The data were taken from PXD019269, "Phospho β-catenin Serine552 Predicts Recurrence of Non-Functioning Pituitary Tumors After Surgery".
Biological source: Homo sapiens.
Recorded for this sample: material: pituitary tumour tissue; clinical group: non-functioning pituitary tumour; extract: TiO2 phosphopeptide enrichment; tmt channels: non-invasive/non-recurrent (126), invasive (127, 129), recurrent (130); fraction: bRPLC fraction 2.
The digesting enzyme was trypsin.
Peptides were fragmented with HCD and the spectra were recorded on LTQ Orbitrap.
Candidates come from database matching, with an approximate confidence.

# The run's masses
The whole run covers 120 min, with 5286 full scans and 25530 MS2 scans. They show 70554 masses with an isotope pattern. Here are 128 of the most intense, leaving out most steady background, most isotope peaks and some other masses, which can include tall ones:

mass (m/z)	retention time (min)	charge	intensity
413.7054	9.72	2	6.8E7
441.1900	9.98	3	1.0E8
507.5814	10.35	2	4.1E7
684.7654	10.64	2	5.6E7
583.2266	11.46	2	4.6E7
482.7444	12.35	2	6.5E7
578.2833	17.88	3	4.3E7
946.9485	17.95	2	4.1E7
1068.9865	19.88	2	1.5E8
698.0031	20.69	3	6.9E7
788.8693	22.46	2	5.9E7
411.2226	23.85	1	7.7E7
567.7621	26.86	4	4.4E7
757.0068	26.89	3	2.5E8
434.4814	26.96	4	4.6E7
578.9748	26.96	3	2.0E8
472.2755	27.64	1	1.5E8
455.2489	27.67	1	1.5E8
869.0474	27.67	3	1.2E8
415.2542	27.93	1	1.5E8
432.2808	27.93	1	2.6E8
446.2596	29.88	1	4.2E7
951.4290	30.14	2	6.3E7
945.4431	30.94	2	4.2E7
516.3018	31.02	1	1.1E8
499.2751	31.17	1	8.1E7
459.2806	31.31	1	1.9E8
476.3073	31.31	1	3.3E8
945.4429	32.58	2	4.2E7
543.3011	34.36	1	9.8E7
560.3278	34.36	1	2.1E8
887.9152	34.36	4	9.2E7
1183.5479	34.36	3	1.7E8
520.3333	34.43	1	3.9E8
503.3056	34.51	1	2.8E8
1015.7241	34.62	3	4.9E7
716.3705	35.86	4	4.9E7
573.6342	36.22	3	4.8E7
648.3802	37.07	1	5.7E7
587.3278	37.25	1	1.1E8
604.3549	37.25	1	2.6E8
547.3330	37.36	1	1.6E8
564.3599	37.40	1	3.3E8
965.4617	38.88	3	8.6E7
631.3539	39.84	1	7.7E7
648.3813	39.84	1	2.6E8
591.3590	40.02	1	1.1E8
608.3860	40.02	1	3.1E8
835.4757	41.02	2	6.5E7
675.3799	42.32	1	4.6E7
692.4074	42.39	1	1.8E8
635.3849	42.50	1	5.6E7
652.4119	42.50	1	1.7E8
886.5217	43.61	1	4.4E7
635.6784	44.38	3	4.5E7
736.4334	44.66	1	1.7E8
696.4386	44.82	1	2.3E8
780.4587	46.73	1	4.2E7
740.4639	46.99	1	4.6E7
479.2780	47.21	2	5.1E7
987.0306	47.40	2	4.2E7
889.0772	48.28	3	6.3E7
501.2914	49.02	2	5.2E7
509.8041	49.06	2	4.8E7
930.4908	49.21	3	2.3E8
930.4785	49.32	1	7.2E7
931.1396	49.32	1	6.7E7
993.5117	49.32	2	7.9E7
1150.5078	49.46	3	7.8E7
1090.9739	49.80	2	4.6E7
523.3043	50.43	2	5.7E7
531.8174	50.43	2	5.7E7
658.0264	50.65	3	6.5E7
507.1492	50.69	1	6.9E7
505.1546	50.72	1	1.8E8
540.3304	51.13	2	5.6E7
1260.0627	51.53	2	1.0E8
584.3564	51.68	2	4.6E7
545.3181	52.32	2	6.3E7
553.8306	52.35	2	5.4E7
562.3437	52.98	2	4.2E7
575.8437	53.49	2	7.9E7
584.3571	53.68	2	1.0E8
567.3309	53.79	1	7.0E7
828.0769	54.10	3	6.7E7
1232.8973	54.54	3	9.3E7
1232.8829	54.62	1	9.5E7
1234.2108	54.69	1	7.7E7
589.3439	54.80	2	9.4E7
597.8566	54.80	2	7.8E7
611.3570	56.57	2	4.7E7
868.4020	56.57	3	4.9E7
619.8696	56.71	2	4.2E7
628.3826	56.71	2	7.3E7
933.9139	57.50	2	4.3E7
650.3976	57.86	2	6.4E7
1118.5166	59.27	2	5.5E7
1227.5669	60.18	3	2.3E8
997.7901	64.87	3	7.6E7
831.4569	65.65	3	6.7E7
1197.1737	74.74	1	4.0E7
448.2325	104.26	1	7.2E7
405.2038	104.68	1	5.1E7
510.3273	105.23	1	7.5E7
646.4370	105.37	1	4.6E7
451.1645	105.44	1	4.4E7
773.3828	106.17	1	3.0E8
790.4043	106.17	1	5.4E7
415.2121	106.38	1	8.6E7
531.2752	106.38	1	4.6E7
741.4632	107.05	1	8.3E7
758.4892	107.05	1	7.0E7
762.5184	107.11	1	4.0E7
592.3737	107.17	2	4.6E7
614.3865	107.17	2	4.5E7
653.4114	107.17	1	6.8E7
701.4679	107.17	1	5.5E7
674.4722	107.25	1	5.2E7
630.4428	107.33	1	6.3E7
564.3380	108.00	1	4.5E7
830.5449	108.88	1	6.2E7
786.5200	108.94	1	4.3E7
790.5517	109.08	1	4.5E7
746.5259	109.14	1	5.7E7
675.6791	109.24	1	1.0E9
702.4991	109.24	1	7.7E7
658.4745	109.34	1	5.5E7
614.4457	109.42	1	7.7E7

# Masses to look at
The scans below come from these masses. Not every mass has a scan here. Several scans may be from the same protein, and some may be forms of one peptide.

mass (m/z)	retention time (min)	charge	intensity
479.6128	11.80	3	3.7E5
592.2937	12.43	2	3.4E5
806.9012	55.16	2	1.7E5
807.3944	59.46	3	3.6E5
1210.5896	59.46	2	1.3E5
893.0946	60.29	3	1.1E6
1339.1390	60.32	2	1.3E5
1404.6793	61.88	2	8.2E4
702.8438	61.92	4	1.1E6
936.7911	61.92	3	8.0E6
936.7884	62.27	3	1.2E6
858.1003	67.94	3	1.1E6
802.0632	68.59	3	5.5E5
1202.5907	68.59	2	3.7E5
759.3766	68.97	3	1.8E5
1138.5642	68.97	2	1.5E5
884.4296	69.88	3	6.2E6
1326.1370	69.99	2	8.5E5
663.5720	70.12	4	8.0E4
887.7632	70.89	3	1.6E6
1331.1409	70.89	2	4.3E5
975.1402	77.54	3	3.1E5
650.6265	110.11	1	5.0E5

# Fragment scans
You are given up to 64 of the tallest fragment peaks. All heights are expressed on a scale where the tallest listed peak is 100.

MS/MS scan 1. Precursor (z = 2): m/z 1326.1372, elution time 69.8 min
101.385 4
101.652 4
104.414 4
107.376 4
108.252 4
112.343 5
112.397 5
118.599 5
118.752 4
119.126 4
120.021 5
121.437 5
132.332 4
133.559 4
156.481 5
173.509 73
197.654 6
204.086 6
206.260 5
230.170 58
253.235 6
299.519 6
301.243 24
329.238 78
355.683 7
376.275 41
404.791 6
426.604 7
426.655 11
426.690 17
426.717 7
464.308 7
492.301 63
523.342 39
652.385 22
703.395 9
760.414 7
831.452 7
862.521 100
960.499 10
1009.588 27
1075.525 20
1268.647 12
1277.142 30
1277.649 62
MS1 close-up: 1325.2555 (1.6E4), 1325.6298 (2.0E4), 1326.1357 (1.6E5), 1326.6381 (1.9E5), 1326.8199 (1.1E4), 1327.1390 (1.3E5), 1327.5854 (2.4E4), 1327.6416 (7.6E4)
Peak labels:
230.170: intact tag
301.243: a1
329.238: b1
376.275: y1
464.308: a2
492.301: b2
523.342: y2
652.385: y3
703.395: b4
760.414: b5
831.452: b6
862.521: y5
960.499: b7
1009.588: y6
1075.525: b8
1277.142: p-H3PO4(2+)
1277.649: p-H3PO4(2+) 13C
Top hit: (+229.16)-VYPNGAEDES(+79.97)AEAFPLEFK(+229.16)
Probability: 0.99
Alternatives: none

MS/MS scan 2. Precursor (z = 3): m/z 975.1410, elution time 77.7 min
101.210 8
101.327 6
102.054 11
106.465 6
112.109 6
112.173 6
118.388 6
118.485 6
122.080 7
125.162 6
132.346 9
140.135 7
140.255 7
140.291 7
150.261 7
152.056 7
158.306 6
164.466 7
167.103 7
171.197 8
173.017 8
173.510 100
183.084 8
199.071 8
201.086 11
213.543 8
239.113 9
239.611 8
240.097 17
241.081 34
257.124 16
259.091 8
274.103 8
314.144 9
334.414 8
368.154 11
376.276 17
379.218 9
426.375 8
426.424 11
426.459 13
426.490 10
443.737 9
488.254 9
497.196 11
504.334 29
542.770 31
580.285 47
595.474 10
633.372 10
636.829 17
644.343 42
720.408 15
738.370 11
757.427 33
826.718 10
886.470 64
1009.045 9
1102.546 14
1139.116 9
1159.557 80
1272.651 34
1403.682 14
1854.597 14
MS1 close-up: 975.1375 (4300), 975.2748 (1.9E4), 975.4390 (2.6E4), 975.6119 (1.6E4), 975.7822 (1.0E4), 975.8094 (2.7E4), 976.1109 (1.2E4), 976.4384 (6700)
Peak labels:
102.054: imm E
274.103: internal SEG
644.343: b4
757.427: b5
886.470: b6
1102.546: b8
1159.557: b9
1272.651: b10
1403.682: b11
Top hit: (+229.16)-VAEDLESEGLMAEEVQAVQQQEVY
Probability: 0.90
Alternatives: none

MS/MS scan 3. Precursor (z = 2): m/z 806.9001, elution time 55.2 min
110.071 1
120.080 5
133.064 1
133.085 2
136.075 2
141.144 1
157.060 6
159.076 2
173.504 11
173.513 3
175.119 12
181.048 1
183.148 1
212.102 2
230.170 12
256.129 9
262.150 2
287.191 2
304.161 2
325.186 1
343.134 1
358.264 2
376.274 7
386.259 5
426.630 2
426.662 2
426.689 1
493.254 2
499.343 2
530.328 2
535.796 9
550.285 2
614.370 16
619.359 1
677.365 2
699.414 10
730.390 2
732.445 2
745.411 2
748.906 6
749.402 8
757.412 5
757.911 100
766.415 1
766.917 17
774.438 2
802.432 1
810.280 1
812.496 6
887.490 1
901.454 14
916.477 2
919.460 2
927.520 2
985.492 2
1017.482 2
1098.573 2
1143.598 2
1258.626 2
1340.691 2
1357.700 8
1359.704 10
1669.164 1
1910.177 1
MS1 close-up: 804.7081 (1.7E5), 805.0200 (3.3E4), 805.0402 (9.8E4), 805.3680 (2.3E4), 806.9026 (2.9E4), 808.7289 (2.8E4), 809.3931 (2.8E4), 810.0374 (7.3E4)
Peak labels:
175.119: y1
230.170: intact tag
287.191: b1
304.161: y2
358.264: a2
386.259: b2
499.343: b3
530.328: y4
614.370: b4
745.411: b5
757.911: p-H3PO4(2+)
774.438: a6
802.432: b6
901.454: y8-H3PO4
916.477: b7
985.492: b8-H3PO4
1098.573: b9-H3PO4
Top hit: (+229.16)-GVIDMGNS(+79.97)LIER
Probability: 0.99
Alternatives: none

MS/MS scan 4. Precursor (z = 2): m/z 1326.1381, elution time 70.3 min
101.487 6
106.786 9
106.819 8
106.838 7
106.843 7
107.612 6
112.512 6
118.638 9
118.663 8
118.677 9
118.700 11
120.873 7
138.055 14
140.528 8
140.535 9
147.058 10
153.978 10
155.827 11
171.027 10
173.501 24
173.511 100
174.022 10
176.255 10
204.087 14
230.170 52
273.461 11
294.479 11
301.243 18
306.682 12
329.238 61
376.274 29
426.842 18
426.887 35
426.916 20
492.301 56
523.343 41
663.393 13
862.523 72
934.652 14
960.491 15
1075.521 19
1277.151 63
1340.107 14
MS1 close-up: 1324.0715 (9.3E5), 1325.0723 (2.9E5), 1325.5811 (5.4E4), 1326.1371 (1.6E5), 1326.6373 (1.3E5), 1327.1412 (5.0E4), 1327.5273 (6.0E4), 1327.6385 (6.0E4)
The same precursor as scan 1. The peaks in common include that scan's b1, b2, b7, b8, y1, y2 and y5.
Peak labels:
230.170: intact tag
301.243: a1
329.238: b1
376.274: y1
492.301: b2
523.343: y2
862.523: y5
960.491: b7
1075.521: b8
1277.151: p-H3PO4(2+)
Top hit: (+229.16)-VYPNGAEDES(+79.97)AEAFPLEFK(+229.16)
Probability: 0.90
Alternatives: none

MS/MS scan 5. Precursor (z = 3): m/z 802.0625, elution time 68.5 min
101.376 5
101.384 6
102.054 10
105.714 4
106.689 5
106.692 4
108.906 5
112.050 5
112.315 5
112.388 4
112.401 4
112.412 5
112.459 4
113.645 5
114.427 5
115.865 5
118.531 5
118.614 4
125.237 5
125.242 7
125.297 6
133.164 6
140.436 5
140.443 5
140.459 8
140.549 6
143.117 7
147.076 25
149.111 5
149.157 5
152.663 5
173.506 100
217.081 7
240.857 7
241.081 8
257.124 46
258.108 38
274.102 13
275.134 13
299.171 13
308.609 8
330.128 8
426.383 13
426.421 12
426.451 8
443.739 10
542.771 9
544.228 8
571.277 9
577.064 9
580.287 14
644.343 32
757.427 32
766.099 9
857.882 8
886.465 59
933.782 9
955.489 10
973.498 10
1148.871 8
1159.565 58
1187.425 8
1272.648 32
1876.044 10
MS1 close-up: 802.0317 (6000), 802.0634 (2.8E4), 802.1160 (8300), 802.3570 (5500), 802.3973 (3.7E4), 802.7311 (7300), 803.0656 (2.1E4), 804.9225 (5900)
Against scan 2, the neutral mass is about 519.24 Da lighter. Recurring here: scan 2's b4, b5, b6, b9 and b10.
Peak labels:
102.054: imm E
147.076: y1
257.124: y2-H2O
258.108: y2-NH3
274.102: internal SEG
275.134: y2
299.171: internal VQA
330.128: internal AEE
644.343: b4
757.427: b5
886.465: b6
955.489: b7-H2O
973.498: b7
1159.565: b9
1272.648: b10
Top hit: (+229.16)-VAEDLESEGLMAEEVQAVQQ
Probability: 0.90
Alternatives: none

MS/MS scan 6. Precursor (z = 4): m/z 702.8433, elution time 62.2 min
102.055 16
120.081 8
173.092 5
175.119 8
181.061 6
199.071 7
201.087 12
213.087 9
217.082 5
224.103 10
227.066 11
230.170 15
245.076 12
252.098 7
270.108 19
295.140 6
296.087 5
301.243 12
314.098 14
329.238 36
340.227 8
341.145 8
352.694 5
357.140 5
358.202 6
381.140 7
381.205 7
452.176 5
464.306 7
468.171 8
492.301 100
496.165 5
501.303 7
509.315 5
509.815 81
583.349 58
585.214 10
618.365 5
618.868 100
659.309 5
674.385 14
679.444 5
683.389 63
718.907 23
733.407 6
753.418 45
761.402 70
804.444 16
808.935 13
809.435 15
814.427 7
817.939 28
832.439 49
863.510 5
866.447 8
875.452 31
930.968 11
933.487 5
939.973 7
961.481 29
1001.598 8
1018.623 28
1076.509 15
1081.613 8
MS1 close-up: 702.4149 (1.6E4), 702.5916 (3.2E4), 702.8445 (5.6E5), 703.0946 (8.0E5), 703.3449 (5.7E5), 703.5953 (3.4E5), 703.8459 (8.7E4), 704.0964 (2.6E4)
Peak labels:
102.055: imm E
120.081: imm F
173.092: internal AE-CO
175.119: y1
201.087: internal AE
213.087: internal PN(+0.98)
217.082: internal ED-CO
227.066: internal ED-H2O
230.170: intact tag
245.076: internal ED
270.108: internal PN(+0.98)G
301.243: a1
329.238: b1
340.227: y3(2+)
341.145: internal PN(+0.98)GA
464.306: a2
492.301: b2
501.303: y6-NH3(2+)
509.815: y6(2+)
583.349: y7(2+)
585.214: internal PN(+0.98)GAED
618.868: y8(2+)
674.385: y9-H2O(2+)
679.444: y3
683.389: y9(2+)
718.907: y10(2+)
733.407: a5
753.418: y11-H3PO4(2+)
761.402: b5
804.444: a6
814.427: b6-H2O
817.939: y12-H3PO4(2+)
832.439: b6
875.452: y13-H3PO4(2+)
933.487: a7
939.973: y14-H3PO4(2+)
961.481: b7
1001.598: y6-NH3
1018.623: y6
1076.509: b8
Top hit: (+229.16)-VYPN(+0.98)GAEDES(+79.97)AEAFPLEFK(+229.16)R
Probability: 0.90
Alternatives: none

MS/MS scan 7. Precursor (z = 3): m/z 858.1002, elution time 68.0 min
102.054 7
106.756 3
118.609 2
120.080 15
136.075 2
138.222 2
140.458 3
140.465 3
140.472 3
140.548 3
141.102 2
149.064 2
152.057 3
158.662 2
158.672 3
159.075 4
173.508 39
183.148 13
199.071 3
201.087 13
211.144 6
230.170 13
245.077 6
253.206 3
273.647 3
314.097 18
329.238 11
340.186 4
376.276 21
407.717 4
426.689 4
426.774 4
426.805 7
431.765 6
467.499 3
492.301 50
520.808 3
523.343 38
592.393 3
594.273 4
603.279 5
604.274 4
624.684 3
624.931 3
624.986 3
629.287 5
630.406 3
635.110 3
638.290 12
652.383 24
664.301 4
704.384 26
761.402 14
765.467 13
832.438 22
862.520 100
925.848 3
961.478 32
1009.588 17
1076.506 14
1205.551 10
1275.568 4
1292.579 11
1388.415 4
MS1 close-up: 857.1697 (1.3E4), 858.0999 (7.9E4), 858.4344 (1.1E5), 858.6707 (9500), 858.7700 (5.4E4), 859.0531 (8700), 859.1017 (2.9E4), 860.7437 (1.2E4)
Compared with scan 1, this peptide measures about 78.98 Da lighter. Shared peaks include that scan's b1, b2, y1, y2, y3, y5 and y6.
Peak labels:
102.054: imm E
120.080: imm F
136.075: imm Y
159.075: internal SA
183.148: internal PL-CO
201.087: internal AE
211.144: internal PL
230.170: intact tag
245.077: internal ED
329.238: b1
340.186: internal PLE
376.276: y1
431.765: y5(2+)
492.301: b2
523.343: y2
652.383: y3
704.384: b4
761.402: b5
765.467: y4
832.438: b6
862.520: y5
961.478: b7
1009.588: y6
1076.506: b8
1205.551: b9
1292.579: b10
Top hit: (+229.16)-VYPN(+0.98)GAEDESAEAFPLEFK(+229.16)
Probability: 0.98
Alternatives: none

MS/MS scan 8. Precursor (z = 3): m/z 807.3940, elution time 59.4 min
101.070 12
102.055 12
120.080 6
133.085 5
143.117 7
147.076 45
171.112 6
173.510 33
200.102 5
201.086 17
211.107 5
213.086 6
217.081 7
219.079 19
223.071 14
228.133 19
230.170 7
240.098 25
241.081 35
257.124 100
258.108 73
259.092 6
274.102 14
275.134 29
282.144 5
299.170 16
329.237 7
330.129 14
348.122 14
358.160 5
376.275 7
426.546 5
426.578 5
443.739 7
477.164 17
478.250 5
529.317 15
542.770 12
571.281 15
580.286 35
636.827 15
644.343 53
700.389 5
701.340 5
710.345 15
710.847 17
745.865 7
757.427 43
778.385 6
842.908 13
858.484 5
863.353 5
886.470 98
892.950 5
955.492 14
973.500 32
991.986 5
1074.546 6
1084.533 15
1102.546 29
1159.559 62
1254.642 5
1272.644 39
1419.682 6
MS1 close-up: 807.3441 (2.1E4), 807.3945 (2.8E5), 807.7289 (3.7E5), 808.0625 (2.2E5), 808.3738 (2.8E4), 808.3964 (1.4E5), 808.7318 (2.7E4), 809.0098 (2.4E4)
Against scan 5, the neutral mass is about 15.99 Da heavier. Shared peaks include scan 5's b4, b5, b6, b7, b9, b10, y1 and y2.
Peak labels:
101.070: imm Q
102.055: imm E
143.117: internal GL-CO
147.076: y1
171.112: internal GL
200.102: internal QA
201.086: internal AE
217.081: internal ES
219.079: internal M(+15.99)A
228.133: internal VQ
230.170: intact tag
241.081: internal EE-H2O
257.124: y2-H2O
258.108: y2-NH3
259.092: internal EE
274.102: internal SEG
275.134: y2
299.170: internal VQA
329.237: b1
330.129: internal AEE
348.122: internal M(+15.99)AE
358.160: internal EDL
477.164: internal M(+15.99)AEE
529.317: b3
644.343: b4
757.427: b5
886.470: b6
955.492: b7-H2O
973.500: b7
1074.546: a8
1084.533: b8-H2O
1102.546: b8
1159.559: b9
1254.642: b10-H2O
1272.644: b10
1419.682: b11
Top hit: (+229.16)-VAEDLESEGLM(+15.99)AEEVQAVQQ
Probability: 0.99
Alternatives: none

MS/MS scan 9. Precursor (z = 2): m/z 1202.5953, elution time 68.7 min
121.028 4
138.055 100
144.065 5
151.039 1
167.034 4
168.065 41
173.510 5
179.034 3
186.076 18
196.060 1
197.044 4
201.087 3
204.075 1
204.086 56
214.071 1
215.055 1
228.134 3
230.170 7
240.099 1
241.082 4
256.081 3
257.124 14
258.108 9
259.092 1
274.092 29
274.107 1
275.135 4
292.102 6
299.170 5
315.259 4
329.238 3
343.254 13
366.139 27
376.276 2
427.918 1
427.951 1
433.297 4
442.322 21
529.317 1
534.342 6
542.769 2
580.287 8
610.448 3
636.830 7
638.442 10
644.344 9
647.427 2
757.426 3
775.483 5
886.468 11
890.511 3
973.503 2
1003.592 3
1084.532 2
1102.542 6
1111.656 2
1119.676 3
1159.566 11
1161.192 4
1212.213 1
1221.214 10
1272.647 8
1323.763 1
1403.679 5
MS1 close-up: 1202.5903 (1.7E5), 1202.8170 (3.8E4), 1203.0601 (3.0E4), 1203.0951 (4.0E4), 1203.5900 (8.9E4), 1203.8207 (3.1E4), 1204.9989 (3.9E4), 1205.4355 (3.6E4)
Same neutral mass as scan 5, at another charge and at about the same time. Recurring here: scan 5's b4, b5, b6, b7, b9, b10 and y2.
Peak labels:
230.170: intact tag
257.124: y2-H2O
258.108: y2-NH3
275.135: y2
329.238: b1
529.317: b3
644.344: b4
757.426: b5
886.468: b6
973.503: b7
1084.532: b8-H2O
1102.542: b8
1159.566: b9
1272.647: b10
1403.679: b11
Top hit: (+229.16)-VAEDLESEGLMAEEVQAVQQ
Probability: 0.90
Alternatives: none

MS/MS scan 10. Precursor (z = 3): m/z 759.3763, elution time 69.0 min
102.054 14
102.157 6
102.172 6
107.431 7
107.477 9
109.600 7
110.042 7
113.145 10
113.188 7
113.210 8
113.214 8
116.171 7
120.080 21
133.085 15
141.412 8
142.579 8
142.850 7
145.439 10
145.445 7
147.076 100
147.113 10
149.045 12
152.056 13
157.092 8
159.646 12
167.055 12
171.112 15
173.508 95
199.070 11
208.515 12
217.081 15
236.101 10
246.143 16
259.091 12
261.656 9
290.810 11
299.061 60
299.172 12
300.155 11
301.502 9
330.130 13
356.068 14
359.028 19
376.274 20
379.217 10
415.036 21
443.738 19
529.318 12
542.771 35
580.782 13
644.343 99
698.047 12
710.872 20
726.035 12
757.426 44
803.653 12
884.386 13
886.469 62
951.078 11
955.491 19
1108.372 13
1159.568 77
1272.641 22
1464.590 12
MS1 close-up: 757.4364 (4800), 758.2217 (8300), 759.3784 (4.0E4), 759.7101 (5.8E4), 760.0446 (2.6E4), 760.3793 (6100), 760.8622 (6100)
Compared with scan 5, the neutral mass is about 128.06 Da lighter. Shared peaks include scan 5's b4, b5, b6, b9, b10 and y1.
Peak labels:
102.054: imm E
147.076: y1
246.143: y2
299.172: y3-H2O
300.155: y3-NH3
330.130: internal AEE
529.318: b3
644.343: b4
757.426: b5
886.469: b6
955.491: b7-H2O
1159.568: b9
1272.641: b10
Top hit: (+229.16)-VAEDLESEGLMAEEVQAVQ
Probability: 0.90
Alternatives: none

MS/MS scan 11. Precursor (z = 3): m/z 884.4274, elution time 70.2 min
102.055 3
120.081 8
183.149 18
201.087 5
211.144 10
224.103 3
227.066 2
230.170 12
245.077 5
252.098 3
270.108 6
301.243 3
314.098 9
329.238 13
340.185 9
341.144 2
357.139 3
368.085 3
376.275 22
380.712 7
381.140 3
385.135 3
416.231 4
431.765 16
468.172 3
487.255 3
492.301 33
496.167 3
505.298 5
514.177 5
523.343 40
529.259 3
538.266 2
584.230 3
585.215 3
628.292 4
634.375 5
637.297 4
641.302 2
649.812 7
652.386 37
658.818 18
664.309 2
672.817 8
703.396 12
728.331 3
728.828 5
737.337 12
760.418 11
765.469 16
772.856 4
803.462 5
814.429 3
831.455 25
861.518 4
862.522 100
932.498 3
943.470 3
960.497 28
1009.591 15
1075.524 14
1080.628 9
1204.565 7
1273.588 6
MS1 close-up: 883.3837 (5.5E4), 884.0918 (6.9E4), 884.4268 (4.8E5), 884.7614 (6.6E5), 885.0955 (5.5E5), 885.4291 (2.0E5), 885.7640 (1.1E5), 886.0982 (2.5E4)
Same neutral mass as scan 1, at another charge and at about the same time. The peaks in common include that scan's b6, b7, b8, y1, y2, y3, y5 and y6.
Peak labels:
102.055: imm E
120.081: imm F
183.149: internal PL-CO
201.087: internal AE
211.144: internal PL
227.066: internal ED-H2O
230.170: intact tag
245.077: internal ED
301.243: a1
329.238: b1
340.185: internal PLE
368.085: internal ES(+79.97)A
376.275: y1
431.765: y5(2+)
487.255: internal FPLE
492.301: b2
505.298: y6(2+)
523.343: y2
584.230: internal PNGAED
634.375: y3-H2O
652.386: y3
703.396: b4
760.418: b5
765.469: y4
803.462: a6
814.429: b6-NH3
831.455: b6
862.522: y5
932.498: a7
943.470: b7-NH3
960.497: b7
1009.591: y6
1075.524: b8
1080.628: y7
1204.565: b9
1273.588: b10-H3PO4
Top hit: (+229.16)-VYPNGAEDES(+79.97)AEAFPLEFK(+229.16)
Probability: 0.99
Alternatives: none

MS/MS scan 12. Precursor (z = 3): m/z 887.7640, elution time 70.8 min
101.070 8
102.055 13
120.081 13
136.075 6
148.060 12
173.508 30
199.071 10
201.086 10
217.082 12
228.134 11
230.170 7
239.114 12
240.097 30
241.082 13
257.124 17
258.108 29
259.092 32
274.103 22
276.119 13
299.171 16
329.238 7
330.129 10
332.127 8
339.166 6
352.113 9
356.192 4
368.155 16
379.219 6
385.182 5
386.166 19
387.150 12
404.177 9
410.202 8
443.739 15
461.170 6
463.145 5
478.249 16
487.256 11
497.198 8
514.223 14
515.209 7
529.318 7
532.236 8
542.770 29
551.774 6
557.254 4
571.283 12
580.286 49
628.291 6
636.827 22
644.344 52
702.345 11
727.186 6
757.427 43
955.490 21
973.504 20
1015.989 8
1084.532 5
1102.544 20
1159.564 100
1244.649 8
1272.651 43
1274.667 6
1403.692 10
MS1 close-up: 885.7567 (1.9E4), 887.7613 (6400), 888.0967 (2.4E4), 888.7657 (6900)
Against scan 9, the neutral mass is about 257.09 Da heavier. Shared peaks include scan 9's b3, b4, b5, b7, b8, b9, b10 and b11. Moved by the same mass: that scan's y2 to 532.236 (y4 here).
Peak labels:
101.070: imm Q
102.055: imm E
148.060: y1
199.071: internal ES-H2O
201.086: internal AE
217.082: internal ES
228.134: internal VQ
230.170: intact tag
257.124: internal QQ
258.108: y2-H2O
259.092: y2-NH3
274.103: internal SEG
276.119: y2
299.171: internal VQA
329.238: b1
330.129: internal AEE
332.127: internal MAE
356.192: internal VQQ
385.182: internal QQQ
386.166: y3-H2O
387.150: y3-NH3
404.177: y3
461.170: internal MAEE
514.223: y4-H2O
515.209: y4-NH3
529.318: b3
532.236: y4
644.344: b4
702.345: y6
757.427: b5
955.490: b7-H2O
973.504: b7
1084.532: b8-H2O
1102.544: b8
1159.564: b9
1244.649: a10
1272.651: b10
1403.692: b11
Top hit: (+229.16)-VAEDLESEGLMAEEVQAVQQQE
Probability: 0.99
Alternatives: none

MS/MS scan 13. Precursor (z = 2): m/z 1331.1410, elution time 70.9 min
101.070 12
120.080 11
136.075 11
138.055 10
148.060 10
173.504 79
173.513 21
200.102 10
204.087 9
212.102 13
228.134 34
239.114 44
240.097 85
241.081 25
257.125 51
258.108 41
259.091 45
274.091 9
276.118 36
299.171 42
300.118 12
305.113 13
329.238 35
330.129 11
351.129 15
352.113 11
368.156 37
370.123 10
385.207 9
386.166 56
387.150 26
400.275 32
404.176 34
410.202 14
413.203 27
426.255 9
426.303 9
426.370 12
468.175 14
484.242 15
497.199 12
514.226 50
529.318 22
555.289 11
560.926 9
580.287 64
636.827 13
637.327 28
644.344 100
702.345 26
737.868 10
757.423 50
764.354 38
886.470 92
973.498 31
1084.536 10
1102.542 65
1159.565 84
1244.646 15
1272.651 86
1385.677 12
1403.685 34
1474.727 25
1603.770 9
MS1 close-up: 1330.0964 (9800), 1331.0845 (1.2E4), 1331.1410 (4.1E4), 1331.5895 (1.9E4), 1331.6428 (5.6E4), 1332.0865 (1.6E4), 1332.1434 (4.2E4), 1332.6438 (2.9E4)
Same neutral mass as scan 12, at another charge and at about the same time. The peaks in common include scan 12's b8, b9, b10, b11, y1, y2, y3 and y6.
Peak labels:
101.070: imm Q
148.060: y1
200.102: internal QA
228.134: internal VQ
257.125: internal QQ
258.108: y2-H2O
259.091: y2-NH3
276.118: y2
299.171: internal VQA
329.238: b1
330.129: internal AEE
386.166: y3-H2O
387.150: y3-NH3
400.275: b2
404.176: y3
514.226: y4-H2O
529.318: b3
644.344: b4
702.345: y6
757.423: b5
886.470: b6
973.498: b7
1084.536: b8-H2O
1102.542: b8
1159.565: b9
1244.646: a10
1272.651: b10
1385.677: b11-H2O
1403.685: b11
1474.727: b12
1603.770: b13
Top hit: (+229.16)-VAEDLESEGLMAEEVQAVQQQE
Probability: 0.99
Alternatives: none

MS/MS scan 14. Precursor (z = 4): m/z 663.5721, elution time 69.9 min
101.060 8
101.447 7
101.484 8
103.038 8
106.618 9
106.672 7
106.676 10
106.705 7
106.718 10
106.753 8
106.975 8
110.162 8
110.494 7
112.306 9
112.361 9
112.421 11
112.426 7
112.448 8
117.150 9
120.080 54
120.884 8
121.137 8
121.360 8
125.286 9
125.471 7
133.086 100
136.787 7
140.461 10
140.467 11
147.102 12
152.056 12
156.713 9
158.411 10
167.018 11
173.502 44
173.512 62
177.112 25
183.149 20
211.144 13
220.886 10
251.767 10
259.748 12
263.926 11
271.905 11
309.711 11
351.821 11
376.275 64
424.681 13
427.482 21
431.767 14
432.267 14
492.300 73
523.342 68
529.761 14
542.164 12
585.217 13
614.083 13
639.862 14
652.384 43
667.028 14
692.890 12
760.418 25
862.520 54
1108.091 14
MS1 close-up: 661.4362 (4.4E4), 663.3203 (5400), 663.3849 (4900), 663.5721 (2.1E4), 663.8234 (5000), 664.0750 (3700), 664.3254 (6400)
Same neutral mass as scan 1, at another charge and at about the same time. Shared peaks include scan 1's b2, b5, y1, y2, y3 and y5.
Peak labels:
120.080: imm F
376.275: y1
431.767: y5(2+)
432.267: y5(2+) 13C
492.300: b2
523.342: y2
652.384: y3
760.418: b5
862.520: y5
Top hit: (+229.16)-VYPNGAEDES(+79.97)AEAFPLEFK(+229.16)
Probability: 0.90
Alternatives: none

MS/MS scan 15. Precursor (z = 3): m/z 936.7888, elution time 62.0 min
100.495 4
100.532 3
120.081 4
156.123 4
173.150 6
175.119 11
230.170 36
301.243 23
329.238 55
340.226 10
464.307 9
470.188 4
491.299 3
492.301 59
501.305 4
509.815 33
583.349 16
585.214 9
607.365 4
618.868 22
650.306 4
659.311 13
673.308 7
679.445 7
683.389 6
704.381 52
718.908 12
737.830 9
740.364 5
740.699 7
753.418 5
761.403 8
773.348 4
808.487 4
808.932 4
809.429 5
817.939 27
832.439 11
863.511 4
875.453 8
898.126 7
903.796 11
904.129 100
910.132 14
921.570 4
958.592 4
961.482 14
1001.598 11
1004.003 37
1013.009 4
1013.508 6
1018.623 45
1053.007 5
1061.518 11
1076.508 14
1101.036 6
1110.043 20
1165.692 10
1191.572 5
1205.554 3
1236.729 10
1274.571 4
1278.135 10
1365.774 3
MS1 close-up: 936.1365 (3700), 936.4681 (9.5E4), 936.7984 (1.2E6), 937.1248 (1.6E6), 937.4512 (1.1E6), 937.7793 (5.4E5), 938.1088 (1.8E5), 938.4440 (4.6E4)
Peak labels:
120.081: imm F
175.119: y1
230.170: intact tag
301.243: a1
329.238: b1
340.226: y3(2+)
464.307: a2
492.301: b2
501.305: y6-NH3(2+)
509.815: y6(2+)
583.349: y7(2+)
618.868: y8(2+)
679.445: y3
683.389: y9(2+)
718.908: y10(2+)
753.418: y11-H3PO4(2+)
808.487: y4
817.939: y12-H3PO4(2+)
875.453: y13-H3PO4(2+)
903.796: p-H3PO4(3+)
904.129: p-H3PO4(3+) 13C
921.570: y5
1001.598: y6-NH3
1004.003: y16-H3PO4(2+)
1018.623: y6
1165.692: y7
1236.729: y8
1365.774: y9
Top hit: (+229.16)-VYPNGAEDES(+79.97)AEAFPLEFK(+229.16)R with an M+1 precursor
Probability: 0.90
Alternatives: none

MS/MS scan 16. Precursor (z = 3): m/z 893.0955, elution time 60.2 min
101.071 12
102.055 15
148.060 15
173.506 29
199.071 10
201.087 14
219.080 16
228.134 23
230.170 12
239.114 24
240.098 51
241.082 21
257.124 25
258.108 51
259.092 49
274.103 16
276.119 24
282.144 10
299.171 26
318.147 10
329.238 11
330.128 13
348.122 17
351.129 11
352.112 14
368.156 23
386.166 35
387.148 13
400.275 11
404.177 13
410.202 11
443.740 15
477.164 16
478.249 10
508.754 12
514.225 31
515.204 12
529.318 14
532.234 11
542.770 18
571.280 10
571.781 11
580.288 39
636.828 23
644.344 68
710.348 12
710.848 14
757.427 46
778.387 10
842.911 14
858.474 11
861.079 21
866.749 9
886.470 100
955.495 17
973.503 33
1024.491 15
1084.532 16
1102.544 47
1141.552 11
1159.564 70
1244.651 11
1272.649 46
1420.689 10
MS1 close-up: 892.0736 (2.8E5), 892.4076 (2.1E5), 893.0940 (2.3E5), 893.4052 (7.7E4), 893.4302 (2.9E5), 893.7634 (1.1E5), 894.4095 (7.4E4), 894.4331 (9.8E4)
Against scan 12, the neutral mass is about 15.99 Da heavier. Recurring here: scan 12's b7, b8, b9, b10, y1, y2, y3 and y4.
Peak labels:
101.071: imm Q
102.055: imm E
148.060: y1
201.087: internal AE
219.080: internal M(+15.99)A
228.134: internal VQ
230.170: intact tag
257.124: internal QQ
258.108: y2-H2O
259.092: y2-NH3
274.103: internal SEG
276.119: y2
299.171: internal VQA
318.147: internal GLM(+15.99)
329.238: b1
330.128: internal AEE
348.122: internal M(+15.99)AE
386.166: y3-H2O
387.148: y3-NH3
400.275: b2
404.177: y3
477.164: internal M(+15.99)AEE
514.225: y4-H2O
515.204: y4-NH3
529.318: b3
532.234: y4
644.344: b4
757.427: b5
858.474: a6
886.470: b6
955.495: b7-H2O
973.503: b7
1084.532: b8-H2O
1102.544: b8
1141.552: b9-H2O
1159.564: b9
1244.651: a10
1272.649: b10
Top hit: (+229.16)-VAEDLESEGLM(+15.99)AEEVQAVQQQE
Probability: 0.99
Alternatives: none

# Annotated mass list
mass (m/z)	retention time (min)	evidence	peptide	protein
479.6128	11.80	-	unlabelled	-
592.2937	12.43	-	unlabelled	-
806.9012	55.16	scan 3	(+229.16)-GVIDMGNS(+79.97)LIER	SPTAN1
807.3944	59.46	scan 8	(+229.16)-VAEDLESEGLM(+15.99)AEEVQAVQQ	SPTAN1
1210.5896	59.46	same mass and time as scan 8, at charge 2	(+229.16)-VAEDLESEGLM(+15.99)AEEVQAVQQ	SPTAN1
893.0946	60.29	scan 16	(+229.16)-VAEDLESEGLM(+15.99)AEEVQAVQQQE	SPTAN1
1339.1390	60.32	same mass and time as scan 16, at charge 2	(+229.16)-VAEDLESEGLM(+15.99)AEEVQAVQQQE	SPTAN1
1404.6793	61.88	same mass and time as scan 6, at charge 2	(+229.16)-VYPN(+0.98)GAEDES(+79.97)AEAFPLEFK(+229.16)R	POMC
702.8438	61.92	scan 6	(+229.16)-VYPN(+0.98)GAEDES(+79.97)AEAFPLEFK(+229.16)R	POMC
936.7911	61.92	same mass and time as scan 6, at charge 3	(+229.16)-VYPN(+0.98)GAEDES(+79.97)AEAFPLEFK(+229.16)R	POMC
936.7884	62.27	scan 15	(+229.16)-VYPNGAEDES(+79.97)AEAFPLEFK(+229.16)R with an M+1 precursor	POMC
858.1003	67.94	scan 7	(+229.16)-VYPN(+0.98)GAEDESAEAFPLEFK(+229.16)	POMC
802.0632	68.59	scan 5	(+229.16)-VAEDLESEGLMAEEVQAVQQ	SPTAN1
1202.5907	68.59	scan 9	(+229.16)-VAEDLESEGLMAEEVQAVQQ	SPTAN1
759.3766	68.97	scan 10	(+229.16)-VAEDLESEGLMAEEVQAVQ	SPTAN1
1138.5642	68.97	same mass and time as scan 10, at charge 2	(+229.16)-VAEDLESEGLMAEEVQAVQ	SPTAN1
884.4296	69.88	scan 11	(+229.16)-VYPNGAEDES(+79.97)AEAFPLEFK(+229.16)	POMC
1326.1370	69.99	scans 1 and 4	(+229.16)-VYPNGAEDES(+79.97)AEAFPLEFK(+229.16)	POMC
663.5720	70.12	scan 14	(+229.16)-VYPNGAEDES(+79.97)AEAFPLEFK(+229.16)	POMC
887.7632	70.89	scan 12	(+229.16)-VAEDLESEGLMAEEVQAVQQQE	SPTAN1
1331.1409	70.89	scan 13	(+229.16)-VAEDLESEGLMAEEVQAVQQQE	SPTAN1
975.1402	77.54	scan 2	(+229.16)-VAEDLESEGLMAEEVQAVQQQEVY	SPTAN1
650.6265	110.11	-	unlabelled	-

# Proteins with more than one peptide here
- Scans 1, 4, 6, 7, 11, 14 and 15: 2 peptides of Pro-opiomelanocortin (POMC, P01189). These scans cover residues 159-178 of its 267 residues.
- Scans 2, 3, 5, 8, 9, 10, 12, 13 and 16: 5 peptides of Spectrin alpha chain, non-erythrocytic 1 (SPTAN1, Q13813). These scans cover residues 1153-1176 and 1608-1619 of its 2472 residues.